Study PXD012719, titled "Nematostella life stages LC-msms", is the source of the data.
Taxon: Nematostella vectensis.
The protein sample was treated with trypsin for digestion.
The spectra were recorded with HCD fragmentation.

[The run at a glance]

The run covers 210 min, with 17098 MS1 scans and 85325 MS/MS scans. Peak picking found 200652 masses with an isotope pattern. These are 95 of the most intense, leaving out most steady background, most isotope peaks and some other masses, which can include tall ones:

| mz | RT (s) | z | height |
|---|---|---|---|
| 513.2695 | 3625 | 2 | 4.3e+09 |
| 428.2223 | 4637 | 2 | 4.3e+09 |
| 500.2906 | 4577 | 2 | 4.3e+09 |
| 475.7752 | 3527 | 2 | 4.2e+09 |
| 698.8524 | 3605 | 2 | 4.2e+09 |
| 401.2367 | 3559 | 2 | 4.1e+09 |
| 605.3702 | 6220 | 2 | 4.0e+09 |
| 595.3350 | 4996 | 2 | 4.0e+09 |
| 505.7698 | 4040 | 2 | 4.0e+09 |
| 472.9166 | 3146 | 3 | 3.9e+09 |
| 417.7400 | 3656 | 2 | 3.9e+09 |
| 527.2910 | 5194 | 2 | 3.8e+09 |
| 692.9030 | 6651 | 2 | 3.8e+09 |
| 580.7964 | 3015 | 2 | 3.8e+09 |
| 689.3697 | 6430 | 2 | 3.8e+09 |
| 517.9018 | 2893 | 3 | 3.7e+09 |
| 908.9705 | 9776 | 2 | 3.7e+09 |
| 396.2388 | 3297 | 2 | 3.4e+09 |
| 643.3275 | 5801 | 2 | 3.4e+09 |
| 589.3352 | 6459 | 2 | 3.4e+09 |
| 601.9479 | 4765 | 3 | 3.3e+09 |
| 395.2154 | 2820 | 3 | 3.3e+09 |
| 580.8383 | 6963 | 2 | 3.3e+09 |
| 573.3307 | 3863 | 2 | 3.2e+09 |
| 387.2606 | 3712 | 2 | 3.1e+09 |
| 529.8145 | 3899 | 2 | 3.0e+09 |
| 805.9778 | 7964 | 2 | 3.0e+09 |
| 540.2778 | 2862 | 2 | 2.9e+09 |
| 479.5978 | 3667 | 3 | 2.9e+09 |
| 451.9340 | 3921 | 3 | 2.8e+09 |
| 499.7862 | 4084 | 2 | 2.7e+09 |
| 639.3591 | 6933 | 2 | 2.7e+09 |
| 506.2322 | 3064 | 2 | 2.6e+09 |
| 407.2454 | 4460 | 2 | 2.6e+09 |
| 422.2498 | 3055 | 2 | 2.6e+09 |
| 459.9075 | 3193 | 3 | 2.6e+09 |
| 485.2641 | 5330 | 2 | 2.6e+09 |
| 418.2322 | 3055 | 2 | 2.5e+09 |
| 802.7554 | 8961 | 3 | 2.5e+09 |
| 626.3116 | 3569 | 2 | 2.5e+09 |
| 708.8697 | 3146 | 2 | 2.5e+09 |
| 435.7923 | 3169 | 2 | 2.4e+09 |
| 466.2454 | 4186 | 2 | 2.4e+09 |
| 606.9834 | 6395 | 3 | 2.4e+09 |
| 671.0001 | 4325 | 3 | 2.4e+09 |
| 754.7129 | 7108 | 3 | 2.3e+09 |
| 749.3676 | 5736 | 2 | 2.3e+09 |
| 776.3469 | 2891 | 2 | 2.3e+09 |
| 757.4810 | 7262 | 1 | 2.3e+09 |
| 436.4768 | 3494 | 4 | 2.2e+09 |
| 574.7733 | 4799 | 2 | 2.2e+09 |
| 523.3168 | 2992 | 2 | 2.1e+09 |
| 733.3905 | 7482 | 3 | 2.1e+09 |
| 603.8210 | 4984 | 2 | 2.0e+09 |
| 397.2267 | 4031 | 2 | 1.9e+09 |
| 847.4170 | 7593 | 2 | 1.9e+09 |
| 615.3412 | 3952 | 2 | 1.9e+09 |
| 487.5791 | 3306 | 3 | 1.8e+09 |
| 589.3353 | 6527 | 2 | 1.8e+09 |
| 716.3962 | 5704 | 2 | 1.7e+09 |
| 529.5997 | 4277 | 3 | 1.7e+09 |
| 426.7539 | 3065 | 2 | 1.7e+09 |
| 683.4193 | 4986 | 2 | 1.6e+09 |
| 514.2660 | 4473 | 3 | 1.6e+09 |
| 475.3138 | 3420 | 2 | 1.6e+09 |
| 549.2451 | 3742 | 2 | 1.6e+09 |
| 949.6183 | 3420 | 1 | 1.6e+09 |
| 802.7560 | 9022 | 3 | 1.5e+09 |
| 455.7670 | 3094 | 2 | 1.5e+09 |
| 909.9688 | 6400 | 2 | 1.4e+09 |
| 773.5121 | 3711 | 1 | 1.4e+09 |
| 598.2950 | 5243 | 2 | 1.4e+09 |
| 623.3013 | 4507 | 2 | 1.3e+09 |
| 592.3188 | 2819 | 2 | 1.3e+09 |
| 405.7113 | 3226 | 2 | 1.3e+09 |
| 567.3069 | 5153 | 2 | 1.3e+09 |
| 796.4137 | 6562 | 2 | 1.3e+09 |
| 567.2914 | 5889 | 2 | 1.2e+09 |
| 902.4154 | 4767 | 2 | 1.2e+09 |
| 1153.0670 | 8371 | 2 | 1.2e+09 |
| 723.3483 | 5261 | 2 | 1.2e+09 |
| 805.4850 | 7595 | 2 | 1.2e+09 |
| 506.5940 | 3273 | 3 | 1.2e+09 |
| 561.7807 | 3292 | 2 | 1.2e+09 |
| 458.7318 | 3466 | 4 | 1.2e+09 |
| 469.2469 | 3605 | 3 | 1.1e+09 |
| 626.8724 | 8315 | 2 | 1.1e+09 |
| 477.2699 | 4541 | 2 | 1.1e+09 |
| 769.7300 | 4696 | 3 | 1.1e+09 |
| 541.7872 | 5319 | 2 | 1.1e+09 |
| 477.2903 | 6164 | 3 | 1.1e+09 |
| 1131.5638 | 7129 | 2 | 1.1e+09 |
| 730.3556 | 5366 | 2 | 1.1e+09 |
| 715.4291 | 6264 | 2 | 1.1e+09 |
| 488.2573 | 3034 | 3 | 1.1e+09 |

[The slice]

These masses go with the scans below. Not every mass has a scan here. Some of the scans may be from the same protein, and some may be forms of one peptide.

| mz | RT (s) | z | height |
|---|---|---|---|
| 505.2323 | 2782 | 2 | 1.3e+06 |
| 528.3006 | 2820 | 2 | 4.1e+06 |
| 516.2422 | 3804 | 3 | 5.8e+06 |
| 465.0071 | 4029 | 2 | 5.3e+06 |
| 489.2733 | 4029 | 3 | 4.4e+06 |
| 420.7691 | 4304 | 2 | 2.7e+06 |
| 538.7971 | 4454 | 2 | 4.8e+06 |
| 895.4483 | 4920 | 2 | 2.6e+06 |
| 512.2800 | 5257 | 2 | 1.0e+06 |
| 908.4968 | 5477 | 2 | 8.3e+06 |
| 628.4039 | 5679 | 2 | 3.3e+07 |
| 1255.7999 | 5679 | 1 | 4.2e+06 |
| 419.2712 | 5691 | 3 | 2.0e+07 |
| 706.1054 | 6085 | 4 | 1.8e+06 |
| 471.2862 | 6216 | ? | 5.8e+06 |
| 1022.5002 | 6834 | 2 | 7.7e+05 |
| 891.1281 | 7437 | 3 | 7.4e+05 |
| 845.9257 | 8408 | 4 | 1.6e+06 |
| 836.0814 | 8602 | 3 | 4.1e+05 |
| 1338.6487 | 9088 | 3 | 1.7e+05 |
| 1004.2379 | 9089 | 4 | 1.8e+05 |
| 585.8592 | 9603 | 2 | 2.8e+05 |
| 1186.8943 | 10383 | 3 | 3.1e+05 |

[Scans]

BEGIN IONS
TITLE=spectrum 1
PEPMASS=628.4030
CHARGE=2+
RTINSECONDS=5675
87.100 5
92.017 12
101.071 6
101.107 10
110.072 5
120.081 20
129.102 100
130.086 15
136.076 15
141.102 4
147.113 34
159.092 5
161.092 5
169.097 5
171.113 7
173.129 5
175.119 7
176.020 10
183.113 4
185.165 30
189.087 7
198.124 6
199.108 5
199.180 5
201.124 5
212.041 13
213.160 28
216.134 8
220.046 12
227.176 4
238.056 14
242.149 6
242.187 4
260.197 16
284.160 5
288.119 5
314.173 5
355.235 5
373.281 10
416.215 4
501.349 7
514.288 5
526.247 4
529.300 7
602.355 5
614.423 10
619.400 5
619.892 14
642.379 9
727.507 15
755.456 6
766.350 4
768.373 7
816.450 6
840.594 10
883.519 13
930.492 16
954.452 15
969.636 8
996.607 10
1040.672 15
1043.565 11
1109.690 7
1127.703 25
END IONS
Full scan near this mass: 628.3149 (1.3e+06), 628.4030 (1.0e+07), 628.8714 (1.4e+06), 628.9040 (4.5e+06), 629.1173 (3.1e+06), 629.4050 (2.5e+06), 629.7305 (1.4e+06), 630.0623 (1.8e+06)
Peptide: KSAEILLQLLK
Est. probability: 99%
Not ruled out: none close
Protein: Large ribosomal subunit protein uL22 (NEMVEDRAFT_v1g162224, A7RSF0)
Peak labels:
101.071,imm Q
101.107,a1
129.102,y1-18
130.086,y1-17
147.113,y1
198.124,b2-18
199.108,b2-17
216.134,b2
242.187,y2-18
260.197,y2
288.119,int. SAE
314.173,int. AEI
355.235,int. LLQ
373.281,y3
416.215,b4
529.300,b5
614.423,y5
619.400,precursor-18^2
619.892,precursor-17^2
642.379,b6
727.507,y6
755.456,b7
840.594,y7
883.519,b8
969.636,y8
996.607,b9
1040.672,y9
1109.690,b10
1127.703,y10

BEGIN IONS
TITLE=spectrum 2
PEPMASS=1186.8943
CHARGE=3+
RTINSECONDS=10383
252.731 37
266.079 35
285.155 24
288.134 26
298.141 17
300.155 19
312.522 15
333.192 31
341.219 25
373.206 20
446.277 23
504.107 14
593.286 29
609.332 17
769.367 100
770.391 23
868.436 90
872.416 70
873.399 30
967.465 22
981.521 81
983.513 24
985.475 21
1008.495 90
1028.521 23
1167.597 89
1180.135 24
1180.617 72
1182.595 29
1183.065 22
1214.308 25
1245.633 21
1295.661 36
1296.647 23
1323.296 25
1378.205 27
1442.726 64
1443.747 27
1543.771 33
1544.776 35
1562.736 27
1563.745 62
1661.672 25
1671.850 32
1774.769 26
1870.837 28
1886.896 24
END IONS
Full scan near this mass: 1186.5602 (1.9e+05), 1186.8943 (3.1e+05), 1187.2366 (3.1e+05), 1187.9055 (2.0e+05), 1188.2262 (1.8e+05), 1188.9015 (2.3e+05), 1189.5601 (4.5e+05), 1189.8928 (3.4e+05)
Peptide: FSAQ[Deamidated]TEQEC[Carbamidomethyl]VDHEVLLQTFQWLVC[Carbamidomethyl]YLWK
Est. probability: 70%
Not ruled out: FSAQTEQ[Deamidated]EC[Carbamidomethyl]VDHEVLLQTFQWLVC[Carbamidomethyl]YLWK (20%)
Protein: Acyl-coenzyme A oxidase (NEMVEDRAFT_v1g237514, A7STV6)
Peak labels, assuming the first:
288.134,b3-18
333.192,y2
446.277,y3
609.332,y4
769.367,y5
868.436,y6
981.521,y7
1167.597,y8
1295.661,y9
1442.726,y10
1543.771,y11
1544.776,y11+i
1562.736,y24^2
1661.672,b14
1671.850,y12
1774.769,b15

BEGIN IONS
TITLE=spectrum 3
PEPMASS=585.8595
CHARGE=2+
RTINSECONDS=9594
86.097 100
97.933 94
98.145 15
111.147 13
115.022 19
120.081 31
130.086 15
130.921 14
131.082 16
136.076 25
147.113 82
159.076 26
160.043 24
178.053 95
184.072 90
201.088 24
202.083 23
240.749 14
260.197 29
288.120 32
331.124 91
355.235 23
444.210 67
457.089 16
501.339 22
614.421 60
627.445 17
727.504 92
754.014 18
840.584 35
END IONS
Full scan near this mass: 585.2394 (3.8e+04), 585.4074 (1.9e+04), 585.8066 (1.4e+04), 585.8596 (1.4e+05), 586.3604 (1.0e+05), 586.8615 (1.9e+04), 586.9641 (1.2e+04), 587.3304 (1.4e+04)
Against scan 1, this peptide measures about 85.09 Da lighter. Shared peaks include that scan's y1, y2, y5, y6 and y7. Shifted by that mass: scan 1's b4 to 331.124 (b3 here), b5 to 444.210 (b4 here).
Peptide: [Carbamyl]-SAEILLQLLK
Est. probability: 90%
Not ruled out: none close
Protein: Large ribosomal subunit protein uL22 (NEMVEDRAFT_v1g162224, A7RSF0)
Peak labels:
86.097,imm L/I
130.086,y1-17
147.113,y1
184.072,b2-18
201.088,int. AE
202.083,b2
260.197,y2
331.124,b3
355.235,int. LLQ
444.210,b4
501.339,y4
614.421,y5
727.504,y6
840.584,y7

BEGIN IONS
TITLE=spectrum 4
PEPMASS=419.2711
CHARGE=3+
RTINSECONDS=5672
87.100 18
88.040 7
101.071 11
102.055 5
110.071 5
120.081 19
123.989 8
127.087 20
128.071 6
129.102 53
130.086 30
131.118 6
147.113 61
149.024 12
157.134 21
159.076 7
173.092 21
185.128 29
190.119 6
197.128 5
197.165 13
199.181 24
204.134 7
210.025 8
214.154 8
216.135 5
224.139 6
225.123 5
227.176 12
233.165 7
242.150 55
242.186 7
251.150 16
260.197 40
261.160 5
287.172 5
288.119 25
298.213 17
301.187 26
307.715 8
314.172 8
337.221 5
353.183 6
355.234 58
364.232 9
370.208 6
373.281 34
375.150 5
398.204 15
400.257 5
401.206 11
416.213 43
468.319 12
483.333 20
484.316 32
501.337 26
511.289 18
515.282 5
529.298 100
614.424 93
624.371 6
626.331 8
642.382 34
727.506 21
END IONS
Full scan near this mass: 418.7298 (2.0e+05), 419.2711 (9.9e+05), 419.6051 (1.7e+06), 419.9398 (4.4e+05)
The same neutral mass as scan 1, at another charge and at about the same time. Recurring here: scan 1's b4, b5, b6, y1, y2, y3, y5 and y6.
Peptide: KSAEILLQLLK
Est. probability: 99%
Not ruled out: none close
Protein: Large ribosomal subunit protein uL22 (NEMVEDRAFT_v1g162224, A7RSF0)
Peak labels:
101.071,imm Q
102.055,imm E
129.102,y1-18
130.086,y1-17
147.113,y1
159.076,int. SA
199.181,int. IL-28
214.154,int. LQ-28
216.135,b2
227.176,int. IL
242.150,int. LQ
242.186,y2-18
260.197,y2
287.172,b3
288.119,int. SAE
307.715,y5^2
314.172,int. AEI
355.234,int. LLQ
373.281,y3
398.204,b4-18
401.206,int. SAEI
416.213,b4
468.319,int. ILLQ
484.316,y4-17
501.337,y4
511.289,b5-18
529.298,b5
614.424,y5
624.371,b6-18
642.382,b6
727.506,y6

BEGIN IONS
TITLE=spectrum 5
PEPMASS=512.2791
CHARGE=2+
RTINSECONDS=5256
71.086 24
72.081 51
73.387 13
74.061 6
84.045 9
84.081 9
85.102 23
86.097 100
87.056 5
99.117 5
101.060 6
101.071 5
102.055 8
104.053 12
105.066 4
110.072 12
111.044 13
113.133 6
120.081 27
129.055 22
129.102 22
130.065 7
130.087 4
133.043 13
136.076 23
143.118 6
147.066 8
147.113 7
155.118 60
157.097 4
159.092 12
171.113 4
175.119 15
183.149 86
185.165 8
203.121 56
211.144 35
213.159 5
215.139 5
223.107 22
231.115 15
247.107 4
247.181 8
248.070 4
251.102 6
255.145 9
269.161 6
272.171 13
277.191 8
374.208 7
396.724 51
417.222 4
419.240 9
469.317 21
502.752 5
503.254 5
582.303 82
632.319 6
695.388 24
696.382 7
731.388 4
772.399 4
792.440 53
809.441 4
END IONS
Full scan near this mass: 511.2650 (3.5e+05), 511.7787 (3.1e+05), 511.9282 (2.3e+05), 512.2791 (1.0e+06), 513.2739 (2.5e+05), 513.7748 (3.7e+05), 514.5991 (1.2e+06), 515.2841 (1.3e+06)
Peptide: VMPIYFPR picked at isotope +1
Est. probability: 99%
Not ruled out: none close
Protein: Protein GDAP2 homolog (gdap2, A7T167)
Peak labels:
72.081,imm V
86.097,imm L/I
104.053,imm M
120.081,imm F
136.076,imm Y
175.119,y1
183.149,int. PI-28
203.121,a2
211.144,int. PI
231.115,b2
255.145,y2-17
272.171,y2
374.208,int. PIY
396.724,y6^2
419.240,y3
582.303,y4
695.388,y5
792.440,y6

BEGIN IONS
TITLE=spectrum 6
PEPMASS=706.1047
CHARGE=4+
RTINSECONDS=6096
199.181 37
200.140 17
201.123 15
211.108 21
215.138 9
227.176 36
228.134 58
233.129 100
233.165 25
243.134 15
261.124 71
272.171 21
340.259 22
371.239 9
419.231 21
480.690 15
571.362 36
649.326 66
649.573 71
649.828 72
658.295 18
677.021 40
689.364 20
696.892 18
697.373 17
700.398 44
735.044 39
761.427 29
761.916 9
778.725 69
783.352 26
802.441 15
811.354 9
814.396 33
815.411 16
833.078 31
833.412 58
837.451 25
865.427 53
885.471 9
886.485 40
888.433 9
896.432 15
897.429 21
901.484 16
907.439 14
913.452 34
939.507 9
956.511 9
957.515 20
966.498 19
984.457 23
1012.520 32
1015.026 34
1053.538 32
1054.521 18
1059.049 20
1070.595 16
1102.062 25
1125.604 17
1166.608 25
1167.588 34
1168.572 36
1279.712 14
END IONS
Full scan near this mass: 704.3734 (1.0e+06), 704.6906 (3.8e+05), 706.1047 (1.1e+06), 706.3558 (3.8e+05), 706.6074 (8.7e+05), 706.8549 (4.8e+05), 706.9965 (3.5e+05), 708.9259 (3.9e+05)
Peptide: INPYMSSPC[Carbamidomethyl]HIELILSEHETVVPR
Est. probability: 99%
Not ruled out: none close
Protein: Large ribosomal subunit protein uL22 (NEMVEDRAFT_v1g162224, A7RSF0)
Peak labels:
199.181,int. LI-28
200.140,a2
201.123,int. LS
211.108,b2-17
215.138,int. IE-28
227.176,int. LI
228.134,b2
233.129,int. PY-28
243.134,int. IE
261.124,int. PY
272.171,y2
340.259,int. LIL
371.239,y3
419.231,y7^2
571.362,y5
649.326,y22^4
649.573,y22^4+i
649.828,y22^4+2i
677.021,y17^3
696.892,y12^2
700.398,y6
735.044,y19^3
761.427,y13^2
778.725,y20^3
833.078,y21^3
833.412,y21^3+i
837.451,y7
865.427,y22^3
886.485,y15^2
966.498,y8
984.457,b17-17^2
1015.026,y17^2
1053.538,y9
1102.062,y19^2
1166.608,y10
1167.588,y20^2
1279.712,y11

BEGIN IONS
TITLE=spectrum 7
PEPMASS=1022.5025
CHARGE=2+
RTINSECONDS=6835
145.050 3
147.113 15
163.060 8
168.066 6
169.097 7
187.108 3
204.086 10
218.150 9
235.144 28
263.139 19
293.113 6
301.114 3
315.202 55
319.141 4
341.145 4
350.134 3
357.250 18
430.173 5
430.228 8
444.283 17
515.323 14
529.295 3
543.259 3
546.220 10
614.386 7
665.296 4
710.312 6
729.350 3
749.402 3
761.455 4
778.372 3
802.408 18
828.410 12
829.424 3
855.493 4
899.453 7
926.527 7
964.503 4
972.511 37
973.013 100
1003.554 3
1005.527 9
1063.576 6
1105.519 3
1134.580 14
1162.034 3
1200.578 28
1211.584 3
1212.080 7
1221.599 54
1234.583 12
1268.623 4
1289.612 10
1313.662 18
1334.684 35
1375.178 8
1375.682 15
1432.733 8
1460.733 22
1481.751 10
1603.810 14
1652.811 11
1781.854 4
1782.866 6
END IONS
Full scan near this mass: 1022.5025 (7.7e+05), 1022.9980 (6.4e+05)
Peptide: VYEGNFLSEDEFVASPLK
Est. probability: 99%
Not ruled out: none close
Protein: Acyl-coenzyme A oxidase (NEMVEDRAFT_v1g237514, A7STV6)
Peak labels:
147.113,y1
235.144,a2
263.139,b2
301.114,int. EGN
319.141,int. GNF
350.134,int. YEG
357.250,y3
444.283,y4
515.323,y5
546.220,b5-17
614.386,y6
710.312,b6
761.455,y7
1005.527,y9
1221.599,y11
1334.684,y12
1481.751,y13
1652.811,y15
1781.854,y16
1782.866,y16+i

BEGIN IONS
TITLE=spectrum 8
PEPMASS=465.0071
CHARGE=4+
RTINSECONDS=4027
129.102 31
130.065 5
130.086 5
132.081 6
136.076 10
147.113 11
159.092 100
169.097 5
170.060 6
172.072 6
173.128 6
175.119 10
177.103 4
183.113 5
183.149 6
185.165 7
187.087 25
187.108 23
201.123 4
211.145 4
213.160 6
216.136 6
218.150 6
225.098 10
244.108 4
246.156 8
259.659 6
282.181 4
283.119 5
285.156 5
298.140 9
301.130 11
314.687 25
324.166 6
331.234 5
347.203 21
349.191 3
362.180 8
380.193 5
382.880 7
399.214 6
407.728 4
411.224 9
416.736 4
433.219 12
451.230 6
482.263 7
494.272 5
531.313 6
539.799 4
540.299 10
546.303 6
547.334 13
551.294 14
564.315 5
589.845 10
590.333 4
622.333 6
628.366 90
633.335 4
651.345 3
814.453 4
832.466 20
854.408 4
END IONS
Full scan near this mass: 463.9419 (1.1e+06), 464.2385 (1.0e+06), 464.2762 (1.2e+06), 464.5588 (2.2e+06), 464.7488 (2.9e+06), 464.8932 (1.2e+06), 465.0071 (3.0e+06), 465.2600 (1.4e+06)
Peptide: EIHALSSASKPLAGFTAR picked at isotope +1
Est. probability: 99%
Not ruled out: none close
Protein: Acyl-coenzyme A oxidase (NEMVEDRAFT_v1g237514, A7STV6)
Peak labels:
175.119,y1
246.156,y2
282.181,int. PLA
347.203,y3
362.180,b3-18
380.193,b3
407.728,y8-18^2
416.736,y8^2
433.219,b4-18
451.230,b4
494.272,y4
546.303,b5-18
551.294,y5
564.315,b5
622.333,y6
633.335,b6-18
651.345,b6
814.453,y8-18
832.466,y8

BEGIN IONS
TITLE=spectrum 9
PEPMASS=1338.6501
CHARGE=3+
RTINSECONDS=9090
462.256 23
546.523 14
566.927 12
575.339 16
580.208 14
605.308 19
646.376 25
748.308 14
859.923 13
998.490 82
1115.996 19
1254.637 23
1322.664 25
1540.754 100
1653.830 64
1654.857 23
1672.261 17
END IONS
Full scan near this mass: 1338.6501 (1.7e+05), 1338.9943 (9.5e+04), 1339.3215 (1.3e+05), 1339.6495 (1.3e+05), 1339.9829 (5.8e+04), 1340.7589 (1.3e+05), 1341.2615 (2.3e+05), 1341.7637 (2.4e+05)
Peptide: LGVLRDDNDPNLTYEGDNNMILGQTSNYLMALLDSK picked at isotope +1
Est. probability: 85%
Not ruled out: none close
Protein: Acyl-coenzyme A oxidase (NEMVEDRAFT_v1g237514, A7STV6)
Peak labels:
462.256,y4
575.339,y5
646.376,y6
998.490,b9
1254.637,y11
1322.664,b12
1540.754,y14
1653.830,y15

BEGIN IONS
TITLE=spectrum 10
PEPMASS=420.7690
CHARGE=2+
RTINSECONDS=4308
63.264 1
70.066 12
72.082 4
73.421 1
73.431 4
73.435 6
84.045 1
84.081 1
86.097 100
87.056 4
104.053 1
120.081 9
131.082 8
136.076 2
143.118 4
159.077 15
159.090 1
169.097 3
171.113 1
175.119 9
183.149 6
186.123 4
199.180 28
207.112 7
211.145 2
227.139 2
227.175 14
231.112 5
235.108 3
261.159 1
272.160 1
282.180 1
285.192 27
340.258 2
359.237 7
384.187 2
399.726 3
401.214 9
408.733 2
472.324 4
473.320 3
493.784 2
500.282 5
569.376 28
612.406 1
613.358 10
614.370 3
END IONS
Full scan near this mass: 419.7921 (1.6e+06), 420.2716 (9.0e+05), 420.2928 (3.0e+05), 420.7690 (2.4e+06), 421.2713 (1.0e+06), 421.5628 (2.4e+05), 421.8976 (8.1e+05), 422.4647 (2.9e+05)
Peptide: SALPIAIR
Est. probability: 99%
Not ruled out: none close
Protein: Acyl-coenzyme A oxidase (NEMVEDRAFT_v1g237514, A7STV6)
Peak labels:
70.066,imm P
86.097,imm L/I
131.082,a2
159.077,b2
175.119,y1
183.149,int. LP-28
211.145,int. LP
272.160,b3
282.180,int. ALP
285.192,y5^2
359.237,y3
472.324,y4
569.376,y5

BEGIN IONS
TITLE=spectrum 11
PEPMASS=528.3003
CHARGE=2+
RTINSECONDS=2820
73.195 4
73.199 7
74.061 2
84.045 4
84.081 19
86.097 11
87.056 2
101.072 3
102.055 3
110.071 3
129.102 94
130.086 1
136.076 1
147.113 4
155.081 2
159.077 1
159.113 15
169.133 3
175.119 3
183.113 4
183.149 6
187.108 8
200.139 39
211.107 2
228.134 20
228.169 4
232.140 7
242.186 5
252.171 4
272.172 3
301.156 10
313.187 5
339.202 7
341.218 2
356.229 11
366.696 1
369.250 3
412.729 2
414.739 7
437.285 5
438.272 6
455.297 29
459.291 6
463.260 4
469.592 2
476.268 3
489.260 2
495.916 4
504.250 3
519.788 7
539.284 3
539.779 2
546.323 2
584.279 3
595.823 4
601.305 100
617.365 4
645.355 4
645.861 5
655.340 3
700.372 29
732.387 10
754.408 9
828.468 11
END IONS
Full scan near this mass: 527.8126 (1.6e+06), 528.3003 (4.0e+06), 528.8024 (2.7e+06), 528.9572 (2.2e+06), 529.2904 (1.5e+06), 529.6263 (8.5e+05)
Peptide: NLKVPGSQGR
Est. probability: 99%
Not ruled out: none close
Protein: Large ribosomal subunit protein uL22 (NEMVEDRAFT_v1g162224, A7RSF0)
Peak labels:
84.045,imm Q-17
84.081,imm K-17
86.097,imm L/I
87.056,a1
101.072,imm Q
155.081,int. PG
175.119,y1
200.139,a2
211.107,b2-17
228.134,b2
228.169,int. KV
232.140,y2
242.186,int. LK
301.156,y6^2
339.202,b3-17
356.229,b3
414.739,y8^2
437.285,b4-18
438.272,b4-17
455.297,b4
504.250,y5
519.788,precursor-17^2
584.279,y6-17
601.305,y6
700.372,y7
828.468,y8

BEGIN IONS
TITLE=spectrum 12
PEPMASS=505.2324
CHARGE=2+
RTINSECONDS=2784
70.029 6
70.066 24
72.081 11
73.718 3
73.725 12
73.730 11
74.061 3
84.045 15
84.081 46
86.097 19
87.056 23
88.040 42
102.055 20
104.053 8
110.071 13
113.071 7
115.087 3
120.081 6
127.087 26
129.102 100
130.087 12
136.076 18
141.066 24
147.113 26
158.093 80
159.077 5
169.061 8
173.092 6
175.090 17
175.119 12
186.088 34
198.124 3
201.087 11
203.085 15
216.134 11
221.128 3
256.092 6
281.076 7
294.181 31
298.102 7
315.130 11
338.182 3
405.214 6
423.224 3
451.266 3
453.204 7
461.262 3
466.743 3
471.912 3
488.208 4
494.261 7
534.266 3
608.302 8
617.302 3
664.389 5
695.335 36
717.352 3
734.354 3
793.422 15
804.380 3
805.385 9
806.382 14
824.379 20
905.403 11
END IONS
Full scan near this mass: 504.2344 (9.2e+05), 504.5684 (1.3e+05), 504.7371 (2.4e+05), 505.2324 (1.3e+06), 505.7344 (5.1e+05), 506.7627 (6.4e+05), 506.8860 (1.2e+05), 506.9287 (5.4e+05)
Peptide: NAESNAEFK
Est. probability: 99%
Not ruled out: none close
Protein: Large ribosomal subunit protein uL22 (NEMVEDRAFT_v1g162224, A7RSF0)
Peak labels:
84.045,imm E-18
84.081,imm K-17
87.056,a1
102.055,imm E
120.081,imm F
129.102,y1-18
130.087,y1-17
147.113,y1
158.093,a2
169.061,b2-17
186.088,b2
294.181,y2
298.102,b3-17
315.130,b3
405.214,y3-18
423.224,y3
494.261,y4
608.302,y5
695.335,y6
824.379,y7

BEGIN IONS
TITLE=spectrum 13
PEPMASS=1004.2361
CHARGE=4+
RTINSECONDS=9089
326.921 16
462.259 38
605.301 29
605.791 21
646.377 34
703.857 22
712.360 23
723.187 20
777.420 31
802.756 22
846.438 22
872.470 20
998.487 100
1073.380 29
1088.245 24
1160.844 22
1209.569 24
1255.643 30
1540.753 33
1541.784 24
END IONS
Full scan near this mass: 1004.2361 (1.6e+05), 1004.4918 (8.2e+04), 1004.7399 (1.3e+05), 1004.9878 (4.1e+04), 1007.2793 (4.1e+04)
Peptide: LGVLRDDNDPNLTYEGDNNMILGQTSNYLMALLDSK picked at isotope +1
Est. probability: 40%
Not ruled out: LGVLRDDNDPNLTYEGDN[Deamidated]NMILGQTSNYLMALLDSK (5%); LGVLRDDNDPNLTYEGDNN[Deamidated]MILGQTSNYLMALLDSK (5%); LGVLRDDNDPNLTYEGDNNMILGQTSN[Deamidated]YLMALLDSK (5%)
A deamidated peptide is hard to tell from a heavier isotope of the unmodified one.
Protein: Acyl-coenzyme A oxidase (NEMVEDRAFT_v1g237514, A7STV6), if the peptide is right
Peak labels, assuming the first:
462.259,y4
605.301,b11^2
646.377,y6
703.857,b13-17^2
712.360,b13^2
777.420,y7
998.487,b9
1209.569,b11
1540.753,y14

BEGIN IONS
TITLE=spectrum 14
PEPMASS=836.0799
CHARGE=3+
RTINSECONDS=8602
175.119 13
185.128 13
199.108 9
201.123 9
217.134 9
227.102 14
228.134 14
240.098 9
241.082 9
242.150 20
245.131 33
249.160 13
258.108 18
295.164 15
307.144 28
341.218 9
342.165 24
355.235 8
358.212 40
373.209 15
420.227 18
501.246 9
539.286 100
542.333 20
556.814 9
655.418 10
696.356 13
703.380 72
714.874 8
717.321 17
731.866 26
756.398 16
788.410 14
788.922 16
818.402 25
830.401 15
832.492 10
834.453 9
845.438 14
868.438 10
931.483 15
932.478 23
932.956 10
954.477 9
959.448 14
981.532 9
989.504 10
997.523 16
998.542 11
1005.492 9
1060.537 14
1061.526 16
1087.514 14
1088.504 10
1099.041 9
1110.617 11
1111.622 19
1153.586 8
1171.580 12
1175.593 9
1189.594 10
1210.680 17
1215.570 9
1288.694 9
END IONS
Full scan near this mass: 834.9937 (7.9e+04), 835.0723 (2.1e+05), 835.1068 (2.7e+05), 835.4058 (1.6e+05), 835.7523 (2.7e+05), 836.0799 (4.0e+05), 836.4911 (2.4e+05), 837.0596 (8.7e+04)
Peptide: ALGLVGQSFC[Carbamidomethyl]AALQQELSEYYR picked at isotope +3
Est. probability: 85%
Not ruled out: none close
Protein: Uncharacterized protein (NEMVEDRAFT_v1g129046, A7SRN9)
Peak labels:
175.119,y1
185.128,b2
242.150,b3
355.235,b4
501.246,y3
717.321,y5
830.401,y6
959.448,y7
1087.514,y8
1175.593,b12
1215.570,y9

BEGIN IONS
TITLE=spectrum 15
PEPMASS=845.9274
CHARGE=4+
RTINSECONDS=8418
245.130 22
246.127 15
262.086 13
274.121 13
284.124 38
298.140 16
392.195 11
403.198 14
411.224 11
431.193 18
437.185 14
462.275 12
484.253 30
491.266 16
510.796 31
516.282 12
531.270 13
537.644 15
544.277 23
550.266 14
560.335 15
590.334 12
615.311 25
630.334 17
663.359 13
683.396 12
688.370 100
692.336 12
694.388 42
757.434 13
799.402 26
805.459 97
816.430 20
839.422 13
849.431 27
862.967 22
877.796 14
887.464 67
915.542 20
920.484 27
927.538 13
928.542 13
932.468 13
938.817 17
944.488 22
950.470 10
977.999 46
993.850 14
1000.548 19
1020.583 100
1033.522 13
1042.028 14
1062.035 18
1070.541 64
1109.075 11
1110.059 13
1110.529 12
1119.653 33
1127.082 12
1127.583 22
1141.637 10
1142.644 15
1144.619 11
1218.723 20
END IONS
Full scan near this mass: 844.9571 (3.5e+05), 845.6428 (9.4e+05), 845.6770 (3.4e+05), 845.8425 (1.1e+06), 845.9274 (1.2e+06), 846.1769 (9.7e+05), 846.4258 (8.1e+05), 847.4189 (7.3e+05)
Peptide: no confident match

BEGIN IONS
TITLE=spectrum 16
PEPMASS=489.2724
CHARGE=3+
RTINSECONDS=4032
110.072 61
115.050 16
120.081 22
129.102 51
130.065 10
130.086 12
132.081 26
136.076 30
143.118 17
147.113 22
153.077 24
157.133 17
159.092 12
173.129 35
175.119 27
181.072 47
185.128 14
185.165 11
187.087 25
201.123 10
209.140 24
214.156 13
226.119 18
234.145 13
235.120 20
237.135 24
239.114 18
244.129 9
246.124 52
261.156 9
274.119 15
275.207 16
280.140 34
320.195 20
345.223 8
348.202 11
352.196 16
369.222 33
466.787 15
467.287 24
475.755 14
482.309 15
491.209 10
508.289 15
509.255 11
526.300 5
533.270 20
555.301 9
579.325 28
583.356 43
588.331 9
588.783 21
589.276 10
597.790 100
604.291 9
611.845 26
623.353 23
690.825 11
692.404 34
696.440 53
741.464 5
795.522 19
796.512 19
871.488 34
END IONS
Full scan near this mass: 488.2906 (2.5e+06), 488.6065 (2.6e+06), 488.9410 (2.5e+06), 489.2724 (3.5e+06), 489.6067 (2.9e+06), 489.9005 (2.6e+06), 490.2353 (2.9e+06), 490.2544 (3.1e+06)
Peptide: [Carbamyl]-SLLTHPEAAIDKK
Est. probability: 35%
Not ruled out: none close
Protein: NADH dehydrogenase [ubiquinone] 1 alpha subcomplex subunit 4 (NEMVEDRAFT_v1g197216, A7RHJ0), if the peptide is right
Peak labels:
110.072,imm H
129.102,y1-18
130.086,y1-17
147.113,y1
226.119,b2-18
244.129,b2
275.207,y2
555.301,y10^2
611.845,y11^2
871.488,y8

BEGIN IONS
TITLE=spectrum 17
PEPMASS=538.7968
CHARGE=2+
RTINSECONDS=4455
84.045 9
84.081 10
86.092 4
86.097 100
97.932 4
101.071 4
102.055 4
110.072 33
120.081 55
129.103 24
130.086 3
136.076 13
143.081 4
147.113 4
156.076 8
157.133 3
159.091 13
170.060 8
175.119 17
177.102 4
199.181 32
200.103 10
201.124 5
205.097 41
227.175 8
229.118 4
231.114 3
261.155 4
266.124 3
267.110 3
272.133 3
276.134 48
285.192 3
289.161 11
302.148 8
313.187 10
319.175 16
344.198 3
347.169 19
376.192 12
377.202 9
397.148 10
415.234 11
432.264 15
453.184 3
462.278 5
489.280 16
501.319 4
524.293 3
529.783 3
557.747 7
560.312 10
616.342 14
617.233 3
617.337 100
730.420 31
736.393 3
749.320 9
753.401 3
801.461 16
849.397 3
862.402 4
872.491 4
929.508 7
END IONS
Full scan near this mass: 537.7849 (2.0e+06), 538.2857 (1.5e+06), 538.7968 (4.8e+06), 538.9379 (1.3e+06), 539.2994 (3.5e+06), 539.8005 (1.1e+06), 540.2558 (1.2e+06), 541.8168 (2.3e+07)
Peptide: FGAALGALSGGR
Est. probability: 99%
Not ruled out: none close
Protein: Acyl-coenzyme A oxidase (NEMVEDRAFT_v1g237514, A7STV6)
Peak labels:
86.097,imm L/I
120.081,imm F
143.081,int. AA
175.119,y1
177.102,a2
200.103,int. GAA
201.124,int. LS
205.097,b2
272.133,y3-17
276.134,b3
289.161,y3
313.187,int. GAAL
319.175,a4
347.169,b4
376.192,y4
489.280,y5
529.783,precursor-18^2
560.312,y6
617.337,y7
730.420,y8
801.461,y9
872.491,y10
929.508,y11

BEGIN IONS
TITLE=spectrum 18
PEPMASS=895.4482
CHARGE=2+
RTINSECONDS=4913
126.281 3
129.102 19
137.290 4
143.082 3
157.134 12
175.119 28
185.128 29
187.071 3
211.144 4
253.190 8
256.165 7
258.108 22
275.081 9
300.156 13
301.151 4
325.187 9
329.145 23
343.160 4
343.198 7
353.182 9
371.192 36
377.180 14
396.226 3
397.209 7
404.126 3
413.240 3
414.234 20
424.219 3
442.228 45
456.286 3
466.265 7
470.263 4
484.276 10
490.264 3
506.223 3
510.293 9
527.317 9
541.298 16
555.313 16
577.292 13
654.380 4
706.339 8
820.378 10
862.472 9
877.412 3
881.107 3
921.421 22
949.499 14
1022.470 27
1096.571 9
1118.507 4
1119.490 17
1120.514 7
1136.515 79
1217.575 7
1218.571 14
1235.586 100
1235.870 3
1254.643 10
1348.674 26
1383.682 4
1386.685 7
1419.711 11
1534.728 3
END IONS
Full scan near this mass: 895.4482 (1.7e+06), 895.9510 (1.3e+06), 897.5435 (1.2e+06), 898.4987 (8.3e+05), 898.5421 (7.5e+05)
Peptide: LAADAIVNTTNESLSDR
Est. probability: 99%
Not ruled out: none close
Protein: Protein GDAP2 homolog (gdap2, A7T167)
Peak labels:
143.082,int. AA
157.134,a2
175.119,y1
185.128,b2
187.071,int. AD
256.165,b3
258.108,int. AAD
300.156,int. DAI
329.145,int. AADA
343.198,a4
353.182,b4-18
371.192,b4
377.180,y3
414.234,a5
424.219,b5-18
442.228,b5
490.264,y4
527.317,a6
555.313,b6
577.292,y5
654.380,b7
706.339,y6
820.378,y7
921.421,y8
1022.470,y9
1118.507,y10-18
1119.490,y10-17
1136.515,y10
1217.575,y11-18
1218.571,y11-17
1235.586,y11
1348.674,y12
1419.711,y13
1534.728,y14

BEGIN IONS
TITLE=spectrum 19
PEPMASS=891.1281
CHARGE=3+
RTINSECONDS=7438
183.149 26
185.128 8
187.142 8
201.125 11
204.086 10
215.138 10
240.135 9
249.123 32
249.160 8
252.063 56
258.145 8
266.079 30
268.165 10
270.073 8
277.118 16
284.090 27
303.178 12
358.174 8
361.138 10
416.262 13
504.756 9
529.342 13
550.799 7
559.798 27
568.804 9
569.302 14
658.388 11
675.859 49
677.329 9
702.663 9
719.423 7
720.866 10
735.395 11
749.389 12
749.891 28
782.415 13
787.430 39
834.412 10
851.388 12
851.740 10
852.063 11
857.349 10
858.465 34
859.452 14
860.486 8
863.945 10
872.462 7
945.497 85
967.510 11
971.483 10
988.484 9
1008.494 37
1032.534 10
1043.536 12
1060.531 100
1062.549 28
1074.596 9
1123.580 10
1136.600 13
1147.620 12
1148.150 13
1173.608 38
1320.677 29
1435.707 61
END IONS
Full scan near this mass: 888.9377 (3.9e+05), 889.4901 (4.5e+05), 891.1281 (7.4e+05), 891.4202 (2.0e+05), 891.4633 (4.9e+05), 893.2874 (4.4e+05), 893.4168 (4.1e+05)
Peptide: HKGATISSPLGSVDFLDSAEEILQR picked at isotope +1
Est. probability: 99%
Not ruled out: none close
Protein: Acyl-coenzyme A oxidase (NEMVEDRAFT_v1g237514, A7STV6)
Peak labels:
187.142,int. TI-28
201.125,int. IS
215.138,int. TI
240.135,int. LGS-18
258.145,int. LGS
268.165,int. PLG
303.178,y2
416.262,y3
529.342,y4
559.798,b12-18^2
568.804,b12^2
569.302,b12^2+i
658.388,y5
675.859,b14^2
749.389,b15^2
749.891,b15^2+i
782.415,b8
787.430,y6
858.465,y7
945.497,y8
1032.534,b11-17
1060.531,y9
1136.600,b12
1173.608,y10
1320.677,y11
1435.707,y12

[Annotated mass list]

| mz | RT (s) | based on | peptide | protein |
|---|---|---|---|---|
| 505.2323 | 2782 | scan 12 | NAESNAEFK | Large ribosomal subunit protein uL22 (A7RSF0) |
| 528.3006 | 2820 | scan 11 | NLKVPGSQGR | Large ribosomal subunit protein uL22 (A7RSF0) |
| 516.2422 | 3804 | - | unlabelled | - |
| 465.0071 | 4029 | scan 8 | EIHALSSASKPLAGFTAR picked at isotope +1 | Acyl-coenzyme A oxidase (A7STV6) |
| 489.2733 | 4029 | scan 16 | [Carbamyl]-SLLTHPEAAIDKK (only a guess) | NADH dehydrogenase [ubiquinone] 1 alpha subcomplex subunit 4 (A7RHJ0), if the peptide is right |
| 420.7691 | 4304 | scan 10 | SALPIAIR | Acyl-coenzyme A oxidase (A7STV6) |
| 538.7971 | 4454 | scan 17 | FGAALGALSGGR | Acyl-coenzyme A oxidase (A7STV6) |
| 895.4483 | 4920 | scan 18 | LAADAIVNTTNESLSDR | gdap2 |
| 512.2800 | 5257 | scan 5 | VMPIYFPR picked at isotope +1 | gdap2 |
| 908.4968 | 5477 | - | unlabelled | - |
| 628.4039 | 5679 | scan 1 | KSAEILLQLLK | Large ribosomal subunit protein uL22 (A7RSF0) |
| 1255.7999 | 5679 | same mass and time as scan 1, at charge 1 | KSAEILLQLLK | Large ribosomal subunit protein uL22 (A7RSF0) |
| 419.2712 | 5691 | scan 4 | KSAEILLQLLK | Large ribosomal subunit protein uL22 (A7RSF0) |
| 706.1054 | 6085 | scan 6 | INPYMSSPC[Carbamidomethyl]HIELILSEHETVVPR | Large ribosomal subunit protein uL22 (A7RSF0) |
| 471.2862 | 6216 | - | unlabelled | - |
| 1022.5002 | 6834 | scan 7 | VYEGNFLSEDEFVASPLK | Acyl-coenzyme A oxidase (A7STV6) |
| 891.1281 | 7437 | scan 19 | HKGATISSPLGSVDFLDSAEEILQR picked at isotope +1 | Acyl-coenzyme A oxidase (A7STV6) |
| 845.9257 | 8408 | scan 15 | unlabelled | - |
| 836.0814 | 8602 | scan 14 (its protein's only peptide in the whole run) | ALGLVGQSFC[Carbamidomethyl]AALQQELSEYYR picked at isotope +3 | Uncharacterized protein (A7SRN9) (rests on one peptide) |
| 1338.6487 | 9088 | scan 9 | LGVLRDDNDPNLTYEGDNNMILGQTSNYLMALLDSK picked at isotope +1 | Acyl-coenzyme A oxidase (A7STV6) |
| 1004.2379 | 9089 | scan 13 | LGVLRDDNDPNLTYEGDNNMILGQTSNYLMALLDSK picked at isotope +1 (only a guess) | Acyl-coenzyme A oxidase (A7STV6), if the peptide is right |
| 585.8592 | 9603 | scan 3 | [Carbamyl]-SAEILLQLLK | Large ribosomal subunit protein uL22 (A7RSF0) |
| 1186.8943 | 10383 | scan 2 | FSAQ[Deamidated]TEQEC[Carbamidomethyl]VDHEVLLQTFQWLVC[Carbamidomethyl]YLWK (uncertain) | Acyl-coenzyme A oxidase (A7STV6) |

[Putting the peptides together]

- Scans 1, 3, 4, 6, 11 and 12: 5 peptides of Large ribosomal subunit protein uL22 (NEMVEDRAFT_v1g162224, A7RSF0). These scans cover residues 75-84, 88-107 and 138-161 of its 185 residues.
- Scans 2, 7, 8, 9, 10, 17 and 19: 7 peptides of Acyl-coenzyme A oxidase (NEMVEDRAFT_v1g237514, A7STV6). These scans cover residues 84-101, 297-308, 321-328, 399-416, 437-497 and 499-526 of its 695 residues. Scan 13 may belong here too.
- Scans 5 and 18: 2 peptides of Protein GDAP2 homolog (gdap2, A7T167). These scans cover residues 63-79 and 216-223 of its 502 residues.